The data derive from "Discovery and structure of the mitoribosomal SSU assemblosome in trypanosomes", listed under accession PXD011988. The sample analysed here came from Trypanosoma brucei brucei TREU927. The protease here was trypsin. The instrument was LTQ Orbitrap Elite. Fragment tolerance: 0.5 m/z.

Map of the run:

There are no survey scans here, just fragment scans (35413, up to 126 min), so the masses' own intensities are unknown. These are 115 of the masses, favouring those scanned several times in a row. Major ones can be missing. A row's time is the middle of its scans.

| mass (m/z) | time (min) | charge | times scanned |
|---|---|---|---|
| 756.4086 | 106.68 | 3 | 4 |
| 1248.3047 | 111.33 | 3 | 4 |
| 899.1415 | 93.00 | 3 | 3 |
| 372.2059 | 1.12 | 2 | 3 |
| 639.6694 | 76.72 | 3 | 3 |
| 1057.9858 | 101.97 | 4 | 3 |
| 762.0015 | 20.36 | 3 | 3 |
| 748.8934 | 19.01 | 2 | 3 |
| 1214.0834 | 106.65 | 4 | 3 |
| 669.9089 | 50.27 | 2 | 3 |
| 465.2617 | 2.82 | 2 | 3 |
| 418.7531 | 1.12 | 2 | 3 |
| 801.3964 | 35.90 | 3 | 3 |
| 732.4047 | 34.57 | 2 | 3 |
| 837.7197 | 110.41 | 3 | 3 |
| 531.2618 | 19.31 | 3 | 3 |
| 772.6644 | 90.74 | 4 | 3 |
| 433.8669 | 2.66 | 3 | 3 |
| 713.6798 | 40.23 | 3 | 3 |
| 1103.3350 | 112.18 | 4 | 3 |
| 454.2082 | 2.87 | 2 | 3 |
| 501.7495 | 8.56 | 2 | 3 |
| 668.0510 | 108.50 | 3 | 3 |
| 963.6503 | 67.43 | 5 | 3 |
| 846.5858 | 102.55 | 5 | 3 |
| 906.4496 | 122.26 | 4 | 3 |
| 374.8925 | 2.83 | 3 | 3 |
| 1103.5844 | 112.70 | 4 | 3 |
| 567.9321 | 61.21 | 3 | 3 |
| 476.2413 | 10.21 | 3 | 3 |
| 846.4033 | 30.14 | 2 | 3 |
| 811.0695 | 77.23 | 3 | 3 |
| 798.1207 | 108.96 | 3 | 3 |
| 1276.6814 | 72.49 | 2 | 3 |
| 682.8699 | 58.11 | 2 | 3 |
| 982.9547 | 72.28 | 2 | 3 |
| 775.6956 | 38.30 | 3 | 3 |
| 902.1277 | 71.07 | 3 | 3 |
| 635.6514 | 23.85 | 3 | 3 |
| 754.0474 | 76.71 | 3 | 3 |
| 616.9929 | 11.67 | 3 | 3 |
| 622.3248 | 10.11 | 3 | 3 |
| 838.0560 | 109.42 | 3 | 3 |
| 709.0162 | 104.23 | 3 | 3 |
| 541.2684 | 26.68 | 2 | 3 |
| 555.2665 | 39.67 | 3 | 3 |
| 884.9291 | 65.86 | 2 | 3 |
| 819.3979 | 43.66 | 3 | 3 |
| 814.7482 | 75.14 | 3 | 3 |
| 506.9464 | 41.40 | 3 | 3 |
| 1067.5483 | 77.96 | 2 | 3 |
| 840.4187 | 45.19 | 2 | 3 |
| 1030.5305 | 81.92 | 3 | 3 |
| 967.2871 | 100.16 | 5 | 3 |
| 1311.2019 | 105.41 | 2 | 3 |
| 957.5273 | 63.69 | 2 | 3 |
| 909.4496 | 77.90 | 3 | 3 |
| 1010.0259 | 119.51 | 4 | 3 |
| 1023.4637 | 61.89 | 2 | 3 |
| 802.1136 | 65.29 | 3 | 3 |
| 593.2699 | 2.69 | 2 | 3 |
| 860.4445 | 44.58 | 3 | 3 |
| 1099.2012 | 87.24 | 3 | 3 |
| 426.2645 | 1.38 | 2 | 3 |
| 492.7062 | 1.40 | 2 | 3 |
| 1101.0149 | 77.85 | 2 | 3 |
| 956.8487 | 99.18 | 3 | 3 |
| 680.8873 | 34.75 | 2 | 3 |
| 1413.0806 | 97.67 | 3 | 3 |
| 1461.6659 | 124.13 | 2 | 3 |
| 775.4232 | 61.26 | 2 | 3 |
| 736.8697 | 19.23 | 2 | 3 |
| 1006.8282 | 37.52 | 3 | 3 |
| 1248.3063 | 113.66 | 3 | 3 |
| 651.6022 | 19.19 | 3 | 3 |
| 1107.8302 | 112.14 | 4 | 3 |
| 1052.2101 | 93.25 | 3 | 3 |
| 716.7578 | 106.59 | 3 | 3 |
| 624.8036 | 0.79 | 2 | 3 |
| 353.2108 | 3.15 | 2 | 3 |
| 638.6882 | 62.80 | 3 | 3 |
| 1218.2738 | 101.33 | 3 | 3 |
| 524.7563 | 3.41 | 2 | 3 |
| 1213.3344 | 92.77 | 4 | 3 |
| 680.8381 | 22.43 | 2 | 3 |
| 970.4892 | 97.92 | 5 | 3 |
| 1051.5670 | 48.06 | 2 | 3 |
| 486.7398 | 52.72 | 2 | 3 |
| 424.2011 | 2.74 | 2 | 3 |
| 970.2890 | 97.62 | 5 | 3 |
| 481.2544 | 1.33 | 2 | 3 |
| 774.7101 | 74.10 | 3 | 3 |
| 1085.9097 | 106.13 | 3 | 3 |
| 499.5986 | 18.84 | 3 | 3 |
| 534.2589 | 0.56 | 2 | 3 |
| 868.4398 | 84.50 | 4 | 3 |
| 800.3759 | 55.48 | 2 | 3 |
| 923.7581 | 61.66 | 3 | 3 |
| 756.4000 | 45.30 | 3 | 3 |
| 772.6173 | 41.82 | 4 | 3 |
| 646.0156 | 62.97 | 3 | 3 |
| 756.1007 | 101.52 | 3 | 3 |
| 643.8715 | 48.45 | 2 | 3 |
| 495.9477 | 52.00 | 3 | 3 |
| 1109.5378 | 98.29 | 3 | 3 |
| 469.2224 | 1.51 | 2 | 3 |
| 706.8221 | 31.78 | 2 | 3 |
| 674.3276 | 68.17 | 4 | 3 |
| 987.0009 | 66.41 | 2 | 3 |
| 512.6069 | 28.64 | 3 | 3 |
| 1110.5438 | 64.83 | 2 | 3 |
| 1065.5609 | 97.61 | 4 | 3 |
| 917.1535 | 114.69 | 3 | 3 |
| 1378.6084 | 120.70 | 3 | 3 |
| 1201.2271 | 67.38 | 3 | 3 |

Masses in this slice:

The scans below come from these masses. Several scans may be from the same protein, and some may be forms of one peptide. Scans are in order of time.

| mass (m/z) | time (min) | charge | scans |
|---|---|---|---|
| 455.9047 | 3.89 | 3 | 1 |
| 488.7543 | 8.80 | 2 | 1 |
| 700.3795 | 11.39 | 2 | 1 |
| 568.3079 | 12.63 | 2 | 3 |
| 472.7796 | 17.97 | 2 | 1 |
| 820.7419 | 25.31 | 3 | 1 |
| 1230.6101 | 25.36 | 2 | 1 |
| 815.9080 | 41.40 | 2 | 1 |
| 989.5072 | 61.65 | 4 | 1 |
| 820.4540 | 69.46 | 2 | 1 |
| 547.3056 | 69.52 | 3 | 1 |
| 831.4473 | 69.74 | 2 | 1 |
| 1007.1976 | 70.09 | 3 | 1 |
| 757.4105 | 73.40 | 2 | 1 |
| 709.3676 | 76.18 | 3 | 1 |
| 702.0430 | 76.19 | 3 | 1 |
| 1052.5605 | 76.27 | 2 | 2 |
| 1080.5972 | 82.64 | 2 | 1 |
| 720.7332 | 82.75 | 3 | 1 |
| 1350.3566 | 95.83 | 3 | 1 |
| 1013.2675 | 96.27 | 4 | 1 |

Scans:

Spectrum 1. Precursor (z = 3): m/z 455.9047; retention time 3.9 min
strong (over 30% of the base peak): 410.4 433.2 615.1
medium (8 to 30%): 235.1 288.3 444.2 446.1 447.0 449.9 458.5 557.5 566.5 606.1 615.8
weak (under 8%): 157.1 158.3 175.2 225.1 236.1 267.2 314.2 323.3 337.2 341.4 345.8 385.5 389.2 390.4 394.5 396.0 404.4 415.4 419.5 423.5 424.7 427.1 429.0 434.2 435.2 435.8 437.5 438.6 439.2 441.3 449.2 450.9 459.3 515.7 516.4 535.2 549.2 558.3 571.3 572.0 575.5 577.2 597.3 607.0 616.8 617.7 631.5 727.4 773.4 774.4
Best candidate: HPTDKPDRPFR - very high
Protein: Enoyl-CoA delta isomerase 1, mitochondrial (Tb08.30P3.50, Q57V74)
Peaks accounted for:
175.2: y1
235.1: b2
288.3: y4++
345.8: y5++
394.5: y6++
410.4: y10+++
419.5: y3
433.2: b4-H2O
434.2: b4-H2O iso1
458.5: y7++
557.5: y4-H2O or y9-H2O++
566.5: y9++
575.5: y4
606.1: y10-H2O++
615.1: y10++

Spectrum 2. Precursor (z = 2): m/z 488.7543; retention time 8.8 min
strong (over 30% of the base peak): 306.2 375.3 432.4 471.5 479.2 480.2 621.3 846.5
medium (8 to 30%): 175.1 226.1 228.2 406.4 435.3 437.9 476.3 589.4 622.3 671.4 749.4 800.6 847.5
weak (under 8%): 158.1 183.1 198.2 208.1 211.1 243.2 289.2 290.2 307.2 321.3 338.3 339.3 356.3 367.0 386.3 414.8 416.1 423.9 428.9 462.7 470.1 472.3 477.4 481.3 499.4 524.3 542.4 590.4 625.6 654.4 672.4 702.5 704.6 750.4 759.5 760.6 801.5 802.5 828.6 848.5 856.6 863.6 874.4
Best candidate: LNKWEMR - very high
Protein: Uncharacterized protein (Tb06.26G9.580, Q587C2)
Peaks accounted for:
158.1: y1-NH3
175.1: y1
211.1: b2-NH3
228.2: b2
289.2: y2-NH3
306.2: y2
338.3: b3-H2O
339.3: b3-NH3
356.3: b3
375.3: y5++
432.4: y6++
435.3: y3
480.2: precursor-H2O++
524.3: b4-H2O
542.4: b4
621.3: y4
622.3: y4 iso1
654.4: b5-NH3
671.4: b5
672.4: b5 iso1
749.4: y5
750.4: y5 iso1

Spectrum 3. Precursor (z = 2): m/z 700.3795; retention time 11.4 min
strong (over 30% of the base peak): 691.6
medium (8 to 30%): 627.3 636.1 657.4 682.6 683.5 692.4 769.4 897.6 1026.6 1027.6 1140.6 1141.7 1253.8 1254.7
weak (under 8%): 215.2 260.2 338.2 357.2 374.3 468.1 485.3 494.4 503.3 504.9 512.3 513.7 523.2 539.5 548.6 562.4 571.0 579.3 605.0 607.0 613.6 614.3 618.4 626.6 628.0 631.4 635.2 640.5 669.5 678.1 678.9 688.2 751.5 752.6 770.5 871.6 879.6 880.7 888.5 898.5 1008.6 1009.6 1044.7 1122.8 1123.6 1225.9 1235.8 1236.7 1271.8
Best candidate: ELIRQEQENLK - very high
Protein: Uncharacterized protein (Tb06.26G9.580, Q587C2)
Peaks accounted for:
215.2: a2
260.2: y2
338.2: b3-H2O
357.2: y3-NH3
374.3: y3
485.3: y4-H2O
494.4: b4-H2O
503.3: y4
512.3: b4
614.3: y5-NH3
631.4: y5
636.1: y10++
640.5: b5
691.6: precursor-H2O++
751.5: b6-H2O
752.6: b6-H2O iso1
769.4: b6
770.5: b6 iso1
871.6: y7-NH3
879.6: b7-H2O
880.7: b7-H2O iso1
888.5: y7
897.6: b7
898.5: b7 iso1
1008.6: b8-H2O
1009.6: b8-NH3
1026.6: b8
1044.7: y8
1123.6: b9-NH3
1140.6: b9
1141.7: b9 iso1
1235.8: b10-H2O
1253.8: b10
1254.7: b10 iso1

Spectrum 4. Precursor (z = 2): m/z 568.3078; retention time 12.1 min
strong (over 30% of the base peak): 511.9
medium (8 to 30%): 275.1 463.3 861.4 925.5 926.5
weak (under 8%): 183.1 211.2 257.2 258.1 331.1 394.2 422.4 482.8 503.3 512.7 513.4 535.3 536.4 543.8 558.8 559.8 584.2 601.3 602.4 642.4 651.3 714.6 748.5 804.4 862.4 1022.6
Best candidate: IPPNLPNDQK - very high
Protein: Uncharacterized protein (Tb06.26G9.580, Q587C2)
Peaks accounted for:
183.1: a2
211.2: b2
258.1: y2-NH3
275.1: y2
463.3: y8++
511.9: y9++
535.3: b5
536.4: b5 iso1
601.3: y5
602.4: y5 iso1
861.4: b8
862.4: b8 iso1
925.5: y8
926.5: y8 iso1

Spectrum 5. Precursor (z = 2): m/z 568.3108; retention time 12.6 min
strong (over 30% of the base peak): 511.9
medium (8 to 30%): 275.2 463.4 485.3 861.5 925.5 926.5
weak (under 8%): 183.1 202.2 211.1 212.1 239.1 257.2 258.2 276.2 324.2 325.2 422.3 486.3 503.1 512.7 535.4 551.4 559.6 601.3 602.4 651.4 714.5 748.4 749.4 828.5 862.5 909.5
Same precursor as scan 4. The peaks in common include scan 4's b2, b5, b8, y2, y5, y8, y8++ and y9++.
Best candidate: IPPNLPNDQK - very high
Protein: Uncharacterized protein (Tb06.26G9.580, Q587C2)
Peaks accounted for:
183.1: a2
211.1: b2
257.2: y2-H2O
258.2: y2-NH3
275.2: y2
463.4: y8++
511.9: y9++
535.4: b5
601.3: y5
602.4: y5 iso1
861.5: b8
862.5: b8 iso1
925.5: y8
926.5: y8 iso1

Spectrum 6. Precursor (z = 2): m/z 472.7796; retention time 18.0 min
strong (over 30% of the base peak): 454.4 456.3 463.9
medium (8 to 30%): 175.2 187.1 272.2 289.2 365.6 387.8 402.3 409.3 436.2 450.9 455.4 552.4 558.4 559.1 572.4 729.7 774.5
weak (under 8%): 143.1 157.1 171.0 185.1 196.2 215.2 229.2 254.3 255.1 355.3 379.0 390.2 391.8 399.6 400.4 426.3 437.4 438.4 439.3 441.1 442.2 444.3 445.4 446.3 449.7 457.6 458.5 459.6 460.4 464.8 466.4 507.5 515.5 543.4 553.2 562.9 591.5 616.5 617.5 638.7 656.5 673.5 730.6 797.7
Best candidate: GITTVALNR - very high
Protein: Enoyl-CoA delta isomerase 1, mitochondrial (Tb08.30P3.50, Q57V74)
Peaks accounted for:
143.1: a2
157.1: y1-H2O
175.2: y1
254.3: b3-H2O
272.2: b3
289.2: y2
387.8: y7++
402.3: y3
454.4: b5-H2O
455.4: b5-H2O iso1
456.3: y4-NH3
463.9: precursor-H2O++
543.4: b6
572.4: y5
656.5: b7
673.5: y6
774.5: y7

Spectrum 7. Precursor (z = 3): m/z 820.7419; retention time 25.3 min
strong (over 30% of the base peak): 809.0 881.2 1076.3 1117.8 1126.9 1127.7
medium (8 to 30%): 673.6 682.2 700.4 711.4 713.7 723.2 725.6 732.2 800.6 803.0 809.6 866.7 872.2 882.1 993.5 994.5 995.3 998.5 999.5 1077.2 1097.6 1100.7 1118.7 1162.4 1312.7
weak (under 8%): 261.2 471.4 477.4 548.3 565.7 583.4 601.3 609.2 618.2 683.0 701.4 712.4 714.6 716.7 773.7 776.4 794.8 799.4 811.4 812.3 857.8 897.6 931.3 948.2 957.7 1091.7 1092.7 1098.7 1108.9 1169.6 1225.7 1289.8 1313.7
Best candidate: HATYGAVPLTHSQVTSVYATDGGK - very high
Protein: Uncharacterized protein (Tb06.26G9.580, Q587C2)
Peaks accounted for:
261.2: y3
477.4: y5
548.3: y6
583.4: b6-H2O
601.3: b6
673.6: b13-H2O++
700.4: b7
701.4: b7 iso1
711.4: y7
712.4: y7 iso1
723.2: b14-H2O++
725.6: y14++
732.2: b14++
866.7: b17-H2O++
872.2: y17-H2O++
881.2: y17++
897.6: y9
948.2: b18-H2O++
993.5: b10-H2O
994.5: y20++
998.5: y10
999.5: y10 iso1
1076.3: y21++
1091.7: b21-H2O++
1097.6: y11
1098.7: y11 iso1
1100.7: b21++
1117.8: y22-H2O++
1126.9: y22++
1162.4: y23++
1225.7: y12
1312.7: y13
1313.7: y13 iso1

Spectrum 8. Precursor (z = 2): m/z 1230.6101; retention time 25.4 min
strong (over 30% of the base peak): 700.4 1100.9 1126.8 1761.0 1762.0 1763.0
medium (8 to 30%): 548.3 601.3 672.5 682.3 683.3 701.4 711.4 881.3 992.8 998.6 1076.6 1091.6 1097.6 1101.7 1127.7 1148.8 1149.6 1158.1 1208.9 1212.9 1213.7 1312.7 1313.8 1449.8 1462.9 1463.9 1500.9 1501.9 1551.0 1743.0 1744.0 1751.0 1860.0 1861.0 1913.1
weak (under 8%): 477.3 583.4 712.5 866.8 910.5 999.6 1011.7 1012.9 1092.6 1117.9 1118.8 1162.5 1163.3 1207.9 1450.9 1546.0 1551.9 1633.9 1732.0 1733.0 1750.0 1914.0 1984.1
Same neutral mass as scan 7, at another charge and at about the same time. Shared peaks include that scan's y5, y6, y7, y10, y11, y13, y17++ and y22++.
Best candidate: HATYGAVPLTHSQVTSVYATDGGK - very high
Protein: Uncharacterized protein (Tb06.26G9.580, Q587C2)
Peaks accounted for:
477.3: y5
548.3: y6
583.4: b6-H2O
601.3: b6
672.5: a7
682.3: b7-H2O or b13++
700.4: b7
701.4: b7 iso1
711.4: y7
712.5: y7 iso1
881.3: y17++
910.5: b9
992.8: b19++
998.6: y10
999.6: y10 iso1
1011.7: b10
1097.6: y11
1100.9: b21++
1117.9: y22-H2O++
1126.8: y22++
1148.8: b11
1149.6: b11 iso1
1312.7: y13
1313.8: y13 iso1
1449.8: y14
1450.9: y14 iso1
1462.9: b14
1463.9: b14 iso1
1546.0: b15-H2O
1551.0: y15
1551.9: y15 iso1
1633.9: b16-NH3
1732.0: b17-H2O
1743.0: y17-H2O
1744.0: y17-NH3
1750.0: b17
1761.0: y17
1762.0: y17 iso1
1860.0: y18
1861.0: y18 iso1
1913.1: b18
1984.1: b19

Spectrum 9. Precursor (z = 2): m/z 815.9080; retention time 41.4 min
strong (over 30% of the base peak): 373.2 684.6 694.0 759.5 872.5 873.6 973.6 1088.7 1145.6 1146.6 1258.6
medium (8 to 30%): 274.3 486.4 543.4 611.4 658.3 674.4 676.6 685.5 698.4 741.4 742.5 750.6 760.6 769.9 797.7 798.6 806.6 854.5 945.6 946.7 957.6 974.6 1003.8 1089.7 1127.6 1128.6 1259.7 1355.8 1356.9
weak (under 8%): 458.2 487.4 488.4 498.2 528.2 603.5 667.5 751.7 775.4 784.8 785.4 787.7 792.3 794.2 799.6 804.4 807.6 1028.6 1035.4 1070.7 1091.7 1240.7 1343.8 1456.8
Best candidate: MLQLGDTPTADEALR - very high
Protein: Enoyl-CoA delta isomerase 1, mitochondrial (Tb08.30P3.50, Q57V74)
Peaks accounted for:
373.2: b3
458.2: a4
486.4: b4
543.4: b5
603.5: y5
658.3: b6
674.4: y6
694.0: y13++
741.4: b7-H2O
750.6: y14++
759.5: b7
760.6: b7 iso1
775.4: y7
854.5: y8-H2O
872.5: y8
873.6: y8 iso1
957.6: b9
973.6: y9
974.6: y9 iso1
1028.6: b10
1070.7: y10-H2O
1088.7: y10
1089.7: y10 iso1
1127.6: y11-H2O
1128.6: y11-H2O iso1
1145.6: y11
1146.6: y11 iso1
1240.7: y12-H2O
1258.6: y12
1259.7: y12 iso1
1343.8: b13
1456.8: b14

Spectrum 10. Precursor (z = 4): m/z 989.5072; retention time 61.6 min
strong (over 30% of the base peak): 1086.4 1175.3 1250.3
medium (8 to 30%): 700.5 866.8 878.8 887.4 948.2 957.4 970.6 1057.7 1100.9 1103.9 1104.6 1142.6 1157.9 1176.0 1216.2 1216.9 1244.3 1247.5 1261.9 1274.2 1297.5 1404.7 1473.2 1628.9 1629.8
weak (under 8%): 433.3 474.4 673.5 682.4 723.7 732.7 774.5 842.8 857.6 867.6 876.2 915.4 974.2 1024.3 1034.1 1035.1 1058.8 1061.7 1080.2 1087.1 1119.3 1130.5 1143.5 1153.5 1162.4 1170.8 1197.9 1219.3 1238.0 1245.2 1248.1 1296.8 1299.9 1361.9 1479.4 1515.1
Against scan 7, this peptide measures about 1494.80 Da heavier. Recurring here: scan 7's b7 and b21++. Moved by the same mass, divided by the ion's charge: that scan's y14++ to 1473.2 (y27++ here).
Best candidate: HATYGAVPLTHSQVTSVYATDGGKVDELGLLELVEER - very high
Protein: Uncharacterized protein (Tb06.26G9.580, Q587C2)
Peaks accounted for:
433.3: y3
700.5: b7
774.5: y6
878.8: y16++
887.4: y7
948.2: b18-H2O++
957.4: b18++
1034.1: b20-H2O++
1057.7: y9
1058.8: y9 iso1
1086.4: y30+++
1100.9: b21++
1103.9: y20++
1104.6: b32+++
1157.9: b23++
1170.8: y10
1175.3: b34+++
1216.2: y34+++
1247.5: y23++
1296.8: y24++
1299.9: y11
1404.7: y26++
1473.2: y27++

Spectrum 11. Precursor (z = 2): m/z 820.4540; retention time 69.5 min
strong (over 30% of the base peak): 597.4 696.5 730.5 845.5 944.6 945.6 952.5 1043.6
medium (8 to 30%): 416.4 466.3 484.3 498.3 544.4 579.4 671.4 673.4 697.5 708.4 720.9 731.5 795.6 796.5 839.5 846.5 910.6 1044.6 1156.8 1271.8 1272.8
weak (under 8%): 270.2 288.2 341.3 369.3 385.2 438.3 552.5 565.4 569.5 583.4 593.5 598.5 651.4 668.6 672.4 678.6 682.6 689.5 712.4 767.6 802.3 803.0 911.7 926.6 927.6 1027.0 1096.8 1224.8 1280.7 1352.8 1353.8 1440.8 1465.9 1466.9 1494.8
Best candidate: VGLVDLVVDGEQQLR - very high
Protein: Enoyl-CoA delta isomerase 1, mitochondrial (Tb08.30P3.50, Q57V74)
Peaks accounted for:
288.2: y2
341.3: a4
369.3: b4
416.4: y3
466.3: b5-H2O
484.3: b5
544.4: y4
569.5: a6
579.4: b6-H2O
597.4: b6
598.5: b6 iso1
668.6: a7
673.4: y5
678.6: b7-H2O
696.5: b7
697.5: b7 iso1
712.4: y6-H2O
730.5: y6
731.5: y6 iso1
767.6: a8
795.6: b8
796.5: b8 iso1
845.5: y7
846.5: y7 iso1
910.6: b9
911.7: b9 iso1
926.6: y8-H2O
927.6: y8-NH3
944.6: y8
945.6: y8 iso1
1043.6: y9
1044.6: y9 iso1
1156.8: y10
1224.8: b12
1271.8: y11
1272.8: y11 iso1
1466.9: y13-NH3

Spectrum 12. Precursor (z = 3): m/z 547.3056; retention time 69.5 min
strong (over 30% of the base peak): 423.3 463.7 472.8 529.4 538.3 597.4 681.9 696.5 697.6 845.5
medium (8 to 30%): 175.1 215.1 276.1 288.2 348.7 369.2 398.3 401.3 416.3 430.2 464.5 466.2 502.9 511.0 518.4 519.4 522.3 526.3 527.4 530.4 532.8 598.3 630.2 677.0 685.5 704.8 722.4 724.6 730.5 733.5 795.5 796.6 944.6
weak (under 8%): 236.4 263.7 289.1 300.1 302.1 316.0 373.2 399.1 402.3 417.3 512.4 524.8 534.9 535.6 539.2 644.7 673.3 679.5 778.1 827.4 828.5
Same neutral mass as scan 11, in a different charge state and at about the same time. Recurring here: that scan's b7, b8, y2, y3, y5, y6, y7 and y8.
Best candidate: VGLVDLVVDGEQQLR - very high
Protein: Enoyl-CoA delta isomerase 1, mitochondrial (Tb08.30P3.50, Q57V74)
Peaks accounted for:
175.1: y1
288.2: y2
348.7: b7++
369.2: b4
398.3: b8++ or y3-H2O
416.3: y3
417.3: y3 iso1
423.3: y7++
466.2: b5-H2O
472.8: y8++
522.3: y9++
526.3: y4-H2O
597.4: b6
598.3: b6 iso1
673.3: y5
677.0: b13++ or y12-H2O++
696.5: b7
697.6: b7 iso1
724.6: b14-H2O++
730.5: y6
733.5: b14++ or y13-H2O++
795.5: b8
796.6: b8 iso1
827.4: y7-H2O
845.5: y7
944.6: y8

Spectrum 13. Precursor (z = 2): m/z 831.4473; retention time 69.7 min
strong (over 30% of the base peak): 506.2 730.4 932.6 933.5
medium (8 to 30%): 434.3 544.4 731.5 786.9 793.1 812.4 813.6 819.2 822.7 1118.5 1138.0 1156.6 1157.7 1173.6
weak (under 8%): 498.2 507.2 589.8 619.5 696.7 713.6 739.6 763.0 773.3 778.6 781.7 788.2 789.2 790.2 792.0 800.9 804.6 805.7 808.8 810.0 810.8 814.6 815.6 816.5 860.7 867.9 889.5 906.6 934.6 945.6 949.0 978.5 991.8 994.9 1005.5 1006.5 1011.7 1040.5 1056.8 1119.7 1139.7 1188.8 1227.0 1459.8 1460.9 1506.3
Best candidate: no confident match

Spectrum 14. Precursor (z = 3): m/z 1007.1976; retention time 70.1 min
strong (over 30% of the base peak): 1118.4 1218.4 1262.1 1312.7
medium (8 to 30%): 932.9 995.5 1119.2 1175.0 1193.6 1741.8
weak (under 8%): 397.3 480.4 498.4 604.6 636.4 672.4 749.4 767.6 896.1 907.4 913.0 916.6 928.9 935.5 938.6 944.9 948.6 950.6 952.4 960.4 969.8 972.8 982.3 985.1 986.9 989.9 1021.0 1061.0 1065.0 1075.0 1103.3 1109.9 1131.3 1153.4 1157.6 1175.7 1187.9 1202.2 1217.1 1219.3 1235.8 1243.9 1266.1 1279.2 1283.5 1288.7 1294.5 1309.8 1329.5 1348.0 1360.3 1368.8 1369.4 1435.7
Best candidate: AVILTSSIPTVFSAGLDINELHNPEPER - high
Protein: Enoyl-CoA delta isomerase 1, mitochondrial (Tb08.30P3.50, Q57V74)
Peaks accounted for:
397.3: b4
480.4: b5-H2O
498.4: b5
672.4: b7
896.1: y16++
1118.4: y20++
1175.0: y21++
1218.4: y22++
1262.1: y23++
1368.8: y25++

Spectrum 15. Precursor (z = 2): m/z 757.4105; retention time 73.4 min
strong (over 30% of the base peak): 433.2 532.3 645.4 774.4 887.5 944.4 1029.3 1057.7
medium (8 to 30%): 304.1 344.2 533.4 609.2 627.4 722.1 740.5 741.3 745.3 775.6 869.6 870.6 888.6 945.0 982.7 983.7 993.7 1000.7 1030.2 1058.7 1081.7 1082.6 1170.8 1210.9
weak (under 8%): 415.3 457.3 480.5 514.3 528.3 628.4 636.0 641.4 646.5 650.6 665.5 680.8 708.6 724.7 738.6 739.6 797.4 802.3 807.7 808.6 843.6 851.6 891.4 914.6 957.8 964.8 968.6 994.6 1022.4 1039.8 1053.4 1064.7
Against scan 10, this peptide measures about 2441.19 Da lighter. The peaks in common include that scan's y3, y6, y7, y9 and y10.
Best candidate: VDELGLLELVEER - very high
Protein: Uncharacterized protein (Tb06.26G9.580, Q587C2)
Peaks accounted for:
304.1: y2
344.2: b3
415.3: y3-H2O
433.2: y3
457.3: b4
532.3: y4
533.4: y4 iso1
627.4: b6
645.4: y5
646.5: y5 iso1
650.6: y11++
740.5: b7
741.3: b7 iso1
774.4: y6
775.6: y6 iso1
851.6: b8-H2O
869.6: b8 or y7-H2O
887.5: y7
888.6: y7 iso1
982.7: b9 or y8-H2O
1000.7: y8
1057.7: y9
1058.7: y9 iso1
1081.7: b10
1082.6: b10 iso1
1170.8: y10

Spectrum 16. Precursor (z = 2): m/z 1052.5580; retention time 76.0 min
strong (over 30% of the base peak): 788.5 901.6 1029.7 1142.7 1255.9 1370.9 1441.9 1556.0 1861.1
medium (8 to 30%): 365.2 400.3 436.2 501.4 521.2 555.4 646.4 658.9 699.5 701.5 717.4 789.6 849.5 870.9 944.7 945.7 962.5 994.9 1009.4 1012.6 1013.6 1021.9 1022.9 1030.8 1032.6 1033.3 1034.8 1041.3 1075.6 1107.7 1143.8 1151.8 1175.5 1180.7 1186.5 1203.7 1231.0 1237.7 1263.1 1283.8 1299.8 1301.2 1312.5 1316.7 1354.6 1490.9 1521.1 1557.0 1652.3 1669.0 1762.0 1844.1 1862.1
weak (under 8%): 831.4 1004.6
Best candidate: C(+57.02)FGALNADILQISSLTGVPK - very high
Protein: Uncharacterized protein (Tb06.26G9.580, Q587C2)
Peaks accounted for:
365.2: b3
400.3: y4
436.2: b4
501.4: y5
646.4: b6-NH3
701.5: y7
717.4: b7-NH3
788.5: y8
789.6: y8 iso1
831.4: b8-H2O
849.5: b8
901.6: y9
944.7: b9-H2O
945.7: b9-NH3
962.5: b9
1029.7: y10
1030.8: y10 iso1
1075.6: b10
1142.7: y11
1143.8: y11 iso1
1203.7: b11
1255.9: y12
1299.8: b12-NH3
1316.7: b12
1370.9: y13
1441.9: y14
1490.9: b14
1556.0: y15
1557.0: y15 iso1
1669.0: y16
1762.0: b17
1844.1: b18-NH3
1861.1: b18
1862.1: b18 iso1

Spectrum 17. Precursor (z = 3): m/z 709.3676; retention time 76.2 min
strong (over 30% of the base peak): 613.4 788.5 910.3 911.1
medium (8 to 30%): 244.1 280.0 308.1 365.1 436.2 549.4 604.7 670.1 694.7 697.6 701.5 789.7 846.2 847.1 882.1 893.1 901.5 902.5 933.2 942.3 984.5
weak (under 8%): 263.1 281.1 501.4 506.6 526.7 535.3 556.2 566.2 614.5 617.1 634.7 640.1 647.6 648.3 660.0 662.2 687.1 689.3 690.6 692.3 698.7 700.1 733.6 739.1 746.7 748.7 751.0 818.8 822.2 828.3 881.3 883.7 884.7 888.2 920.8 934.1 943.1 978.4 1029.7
Relative to scan 16, the neutral mass is about 21.98 Da heavier. Recurring here: scan 16's b3, b4, y5, y7, y8, y9 and y10. Shifted by that mass: that scan's b9 to 984.5.
Best candidate: C(+57.02)FGALNADILQISSLTGVPK and a sodium ion in place of a proton (+21.982 Da), position not fixed by the fragments - high
Protein: Uncharacterized protein (Tb06.26G9.580, Q587C2)
Peaks accounted for:
244.1: y2
280.0: a2
308.1: b2
365.1: b3
436.2: b4
501.4: y5
549.4: b10++ or b5
613.4: b11++
670.1: b12++
701.5: y7
788.5: y8
846.2: y16++
901.5: y9
910.3: y18++
933.2: b18-H2O++
942.3: b18++
984.5: b9
1029.7: y10

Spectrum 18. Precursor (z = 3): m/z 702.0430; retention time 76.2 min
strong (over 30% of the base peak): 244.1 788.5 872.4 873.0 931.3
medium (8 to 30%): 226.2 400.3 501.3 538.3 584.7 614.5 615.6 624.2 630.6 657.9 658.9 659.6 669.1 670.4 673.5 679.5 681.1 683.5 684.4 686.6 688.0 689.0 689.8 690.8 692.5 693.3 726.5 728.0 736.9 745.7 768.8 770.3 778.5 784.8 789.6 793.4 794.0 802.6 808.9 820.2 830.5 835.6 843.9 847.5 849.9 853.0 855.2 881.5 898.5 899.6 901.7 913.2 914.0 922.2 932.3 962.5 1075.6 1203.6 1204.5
Same neutral mass as scan 16, at another charge and at about the same time. Recurring here: that scan's b9, b10, b11, y4, y5, y8 and y9.
Best candidate: C(+57.02)FGALNADILQISSLTGVPK - high
Protein: Uncharacterized protein (Tb06.26G9.580, Q587C2)
Peaks accounted for:
226.2: y2-H2O
244.1: y2
400.3: y4
501.3: y5
538.3: b10++
614.5: y6
658.9: b12++
684.4: y7-NH3
736.9: b14-H2O++
778.5: y15++
788.5: y8
789.6: y8 iso1
802.6: b15++
853.0: b16++
872.4: b17-H2O++
881.5: b17++
901.7: y9
931.3: b18++
962.5: b9
1075.6: b10
1203.6: b11
1204.5: b11 iso1

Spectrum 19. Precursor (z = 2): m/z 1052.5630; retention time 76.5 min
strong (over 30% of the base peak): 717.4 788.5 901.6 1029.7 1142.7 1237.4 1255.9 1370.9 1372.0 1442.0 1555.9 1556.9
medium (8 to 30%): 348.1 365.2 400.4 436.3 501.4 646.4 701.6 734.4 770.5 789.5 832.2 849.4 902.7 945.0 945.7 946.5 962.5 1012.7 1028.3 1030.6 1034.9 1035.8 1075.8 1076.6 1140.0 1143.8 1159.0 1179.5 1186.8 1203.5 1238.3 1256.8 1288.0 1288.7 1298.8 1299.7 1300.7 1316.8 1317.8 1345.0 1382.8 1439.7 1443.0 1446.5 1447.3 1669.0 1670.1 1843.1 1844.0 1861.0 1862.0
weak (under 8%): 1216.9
The same neutral mass as scan 18, at another charge and at about the same time. Shared peaks include that scan's b9, b11, y4, y5, y8 and y9.
Best candidate: C(+57.02)FGALNADILQISSLTGVPK - very high
Protein: Uncharacterized protein (Tb06.26G9.580, Q587C2)
Peaks accounted for:
365.2: b3
400.4: y4
436.3: b4
501.4: y5
646.4: b6-NH3
701.6: y7
717.4: b7-NH3
734.4: b7
770.5: y8-H2O
788.5: y8
789.5: y8 iso1
849.4: b8
901.6: y9
902.7: y9 iso1
962.5: b9
1012.7: y10-NH3
1029.7: y10
1030.6: y10 iso1
1142.7: y11
1143.8: y11 iso1
1203.5: b11
1255.9: y12
1256.8: y12 iso1
1288.7: a12
1299.7: b12-NH3
1300.7: b12-NH3 iso1
1316.8: b12
1317.8: b12 iso1
1370.9: y13
1372.0: y13 iso1
1442.0: y14
1443.0: y14 iso1
1555.9: y15
1556.9: y15 iso1
1669.0: y16
1670.1: y16 iso1
1843.1: b18-H2O
1861.0: b18

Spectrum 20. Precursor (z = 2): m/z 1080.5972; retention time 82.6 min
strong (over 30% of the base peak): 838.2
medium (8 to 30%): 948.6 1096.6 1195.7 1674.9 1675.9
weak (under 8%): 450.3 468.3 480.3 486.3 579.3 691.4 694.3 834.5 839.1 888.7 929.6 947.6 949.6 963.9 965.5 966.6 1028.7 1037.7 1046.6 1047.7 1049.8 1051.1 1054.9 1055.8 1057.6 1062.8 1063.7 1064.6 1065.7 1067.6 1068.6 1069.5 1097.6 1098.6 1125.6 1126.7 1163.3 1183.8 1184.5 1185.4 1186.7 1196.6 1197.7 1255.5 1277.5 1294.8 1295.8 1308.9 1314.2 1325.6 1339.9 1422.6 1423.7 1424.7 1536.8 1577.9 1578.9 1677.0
Best candidate: LGITTPPWVVPAYAYVLGSR - high
Protein: Enoyl-CoA delta isomerase 1, mitochondrial (Tb08.30P3.50, Q57V74)
Peaks accounted for:
838.2: y15++
888.7: y16++
947.6: b9-H2O
948.6: b9-NH3
949.6: b9-NH3 iso1
965.5: b9
966.6: b9 iso1
1046.6: b10-H2O
1047.7: b10-H2O iso1
1064.6: b10
1065.7: b10 iso1
1096.6: y10
1097.6: y10 iso1
1195.7: y11
1196.6: y11 iso1
1294.8: y12
1295.8: y12 iso1
1577.9: y14
1578.9: y14 iso1
1674.9: y15
1675.9: y15 iso1

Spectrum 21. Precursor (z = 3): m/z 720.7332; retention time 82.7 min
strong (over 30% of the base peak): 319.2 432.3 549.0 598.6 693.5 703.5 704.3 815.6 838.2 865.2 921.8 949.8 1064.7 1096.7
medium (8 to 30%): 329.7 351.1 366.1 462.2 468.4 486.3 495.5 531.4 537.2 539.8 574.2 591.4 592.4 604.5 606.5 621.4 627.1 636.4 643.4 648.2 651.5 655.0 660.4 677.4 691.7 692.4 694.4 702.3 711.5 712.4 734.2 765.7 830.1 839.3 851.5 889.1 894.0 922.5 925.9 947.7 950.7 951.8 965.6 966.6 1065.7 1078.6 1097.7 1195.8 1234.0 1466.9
Same neutral mass as scan 20, in a different charge state and at about the same time. Shared peaks include that scan's b9, b10, y10 and y15++.
Best candidate: LGITTPPWVVPAYAYVLGSR - high
Protein: Enoyl-CoA delta isomerase 1, mitochondrial (Tb08.30P3.50, Q57V74)
Peaks accounted for:
319.2: y3
432.3: y4
486.3: b5
531.4: y5
539.8: y10-H2O++
549.0: y10++
598.6: y11++
648.2: y12++
677.4: y6-NH3
694.4: y6
734.2: b14++
815.6: b15++
838.2: y15++
865.2: b16++
921.8: b17++
947.7: b9-H2O
949.8: b18++
965.6: b9
966.6: b9 iso1
1064.7: b10
1065.7: b10 iso1
1078.6: y10-H2O
1096.7: y10
1097.7: y10 iso1
1466.9: b14

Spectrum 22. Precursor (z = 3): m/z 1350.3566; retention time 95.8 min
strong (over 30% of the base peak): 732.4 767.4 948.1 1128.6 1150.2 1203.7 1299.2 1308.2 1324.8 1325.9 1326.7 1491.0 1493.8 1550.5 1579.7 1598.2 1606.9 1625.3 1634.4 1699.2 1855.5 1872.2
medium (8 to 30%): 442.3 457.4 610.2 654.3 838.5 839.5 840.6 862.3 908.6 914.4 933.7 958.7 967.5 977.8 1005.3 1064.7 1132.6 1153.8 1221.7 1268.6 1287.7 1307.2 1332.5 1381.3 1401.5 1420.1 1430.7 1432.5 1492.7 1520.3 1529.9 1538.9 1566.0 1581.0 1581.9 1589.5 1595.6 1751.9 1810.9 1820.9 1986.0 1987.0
Best candidate: SFQEAWLILNSFPKPIIGAVSGNSPAGGC(+57.02)VLALGC(+57.02)DFR - high
Protein: Enoyl-CoA delta isomerase 1, mitochondrial (Tb08.30P3.50, Q57V74)
Peaks accounted for:
654.3: y5
732.4: b6-NH3
767.4: y6
838.5: y7
862.3: b7
1150.2: b21++
1307.2: y26++
1324.8: y12
1325.9: y12 iso1
1492.7: y14
1579.7: y15
1820.9: y18-NH3
1855.5: b36-H2O++
1872.2: b16

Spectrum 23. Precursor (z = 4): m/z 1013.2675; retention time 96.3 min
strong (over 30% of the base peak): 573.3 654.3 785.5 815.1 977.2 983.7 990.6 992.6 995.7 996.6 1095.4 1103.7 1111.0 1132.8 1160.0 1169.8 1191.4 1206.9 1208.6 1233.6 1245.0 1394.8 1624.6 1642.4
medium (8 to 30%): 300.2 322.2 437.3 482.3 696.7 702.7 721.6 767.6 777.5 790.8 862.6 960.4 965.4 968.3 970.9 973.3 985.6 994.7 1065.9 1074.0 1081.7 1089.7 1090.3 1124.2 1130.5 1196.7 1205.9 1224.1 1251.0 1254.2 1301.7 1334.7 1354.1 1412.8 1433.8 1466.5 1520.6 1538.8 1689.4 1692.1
Best candidate: SFQEAWLILNSFPKPIIGAVSGNSPAGGC(+57.02)VLALGC(+57.02)DFR with an M+1 precursor - low
Protein: Enoyl-CoA delta isomerase 1, mitochondrial (Tb08.30P3.50, Q57V74), if the peptide is right
Peaks accounted for:
322.2: y2
437.3: y3
654.3: y5
767.6: b13++ or y6
862.6: b7
1089.7: y22++
1169.8: b22-H2O++
1689.4: b33-H2O++

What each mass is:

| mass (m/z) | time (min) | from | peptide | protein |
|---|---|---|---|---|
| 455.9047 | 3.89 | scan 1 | HPTDKPDRPFR | Tb08.30P3.50 |
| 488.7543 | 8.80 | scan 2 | LNKWEMR | Tb06.26G9.580 |
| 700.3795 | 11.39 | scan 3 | ELIRQEQENLK | Tb06.26G9.580 |
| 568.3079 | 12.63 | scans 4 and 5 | IPPNLPNDQK | Tb06.26G9.580 |
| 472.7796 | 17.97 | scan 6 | GITTVALNR | Tb08.30P3.50 |
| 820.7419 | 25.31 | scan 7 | HATYGAVPLTHSQVTSVYATDGGK | Tb06.26G9.580 |
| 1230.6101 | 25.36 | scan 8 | HATYGAVPLTHSQVTSVYATDGGK | Tb06.26G9.580 |
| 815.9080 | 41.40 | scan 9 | MLQLGDTPTADEALR | Tb08.30P3.50 |
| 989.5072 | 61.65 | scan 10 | HATYGAVPLTHSQVTSVYATDGGKVDELGLLELVEER | Tb06.26G9.580 |
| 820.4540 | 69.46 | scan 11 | VGLVDLVVDGEQQLR | Tb08.30P3.50 |
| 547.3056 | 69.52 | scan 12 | VGLVDLVVDGEQQLR | Tb08.30P3.50 |
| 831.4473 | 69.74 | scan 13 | unassigned | - |
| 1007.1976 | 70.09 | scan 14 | AVILTSSIPTVFSAGLDINELHNPEPER | Tb08.30P3.50 |
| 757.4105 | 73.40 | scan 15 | VDELGLLELVEER | Tb06.26G9.580 |
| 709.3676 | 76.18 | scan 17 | C(+57.02)FGALNADILQISSLTGVPK with a sodium ion in place of a proton (+21.982 Da) (unlocalised) | Tb06.26G9.580 |
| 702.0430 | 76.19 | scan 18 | C(+57.02)FGALNADILQISSLTGVPK | Tb06.26G9.580 |
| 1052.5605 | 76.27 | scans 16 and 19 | C(+57.02)FGALNADILQISSLTGVPK | Tb06.26G9.580 |
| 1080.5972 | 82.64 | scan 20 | LGITTPPWVVPAYAYVLGSR | Tb08.30P3.50 |
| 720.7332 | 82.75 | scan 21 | LGITTPPWVVPAYAYVLGSR | Tb08.30P3.50 |
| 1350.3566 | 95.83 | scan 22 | SFQEAWLILNSFPKPIIGAVSGNSPAGGC(+57.02)VLALGC(+57.02)DFR | Tb08.30P3.50 |
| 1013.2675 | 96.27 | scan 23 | SFQEAWLILNSFPKPIIGAVSGNSPAGGC(+57.02)VLALGC(+57.02)DFR with an M+1 precursor (only a guess) | Tb08.30P3.50, if the peptide is right |

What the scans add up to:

- Scans 1, 6, 9, 11, 12, 14, 20, 21 and 22: 7 peptides of Enoyl-CoA delta isomerase 1, mitochondrial (Tb08.30P3.50, Q57V74). These scans cover residues 101-109, 138-165, 172-209, 214-224, 232-251 and 256-285 of its 358 residues. Scan 23 may belong here too.
- Scans 2, 3, 4, 5, 7, 8, 10, 15, 16, 17, 18 and 19: 7 peptides of Uncharacterized protein (Tb06.26G9.580, Q587C2). These scans cover residues 18-54, 60-87 and 96-115 of its 407 residues.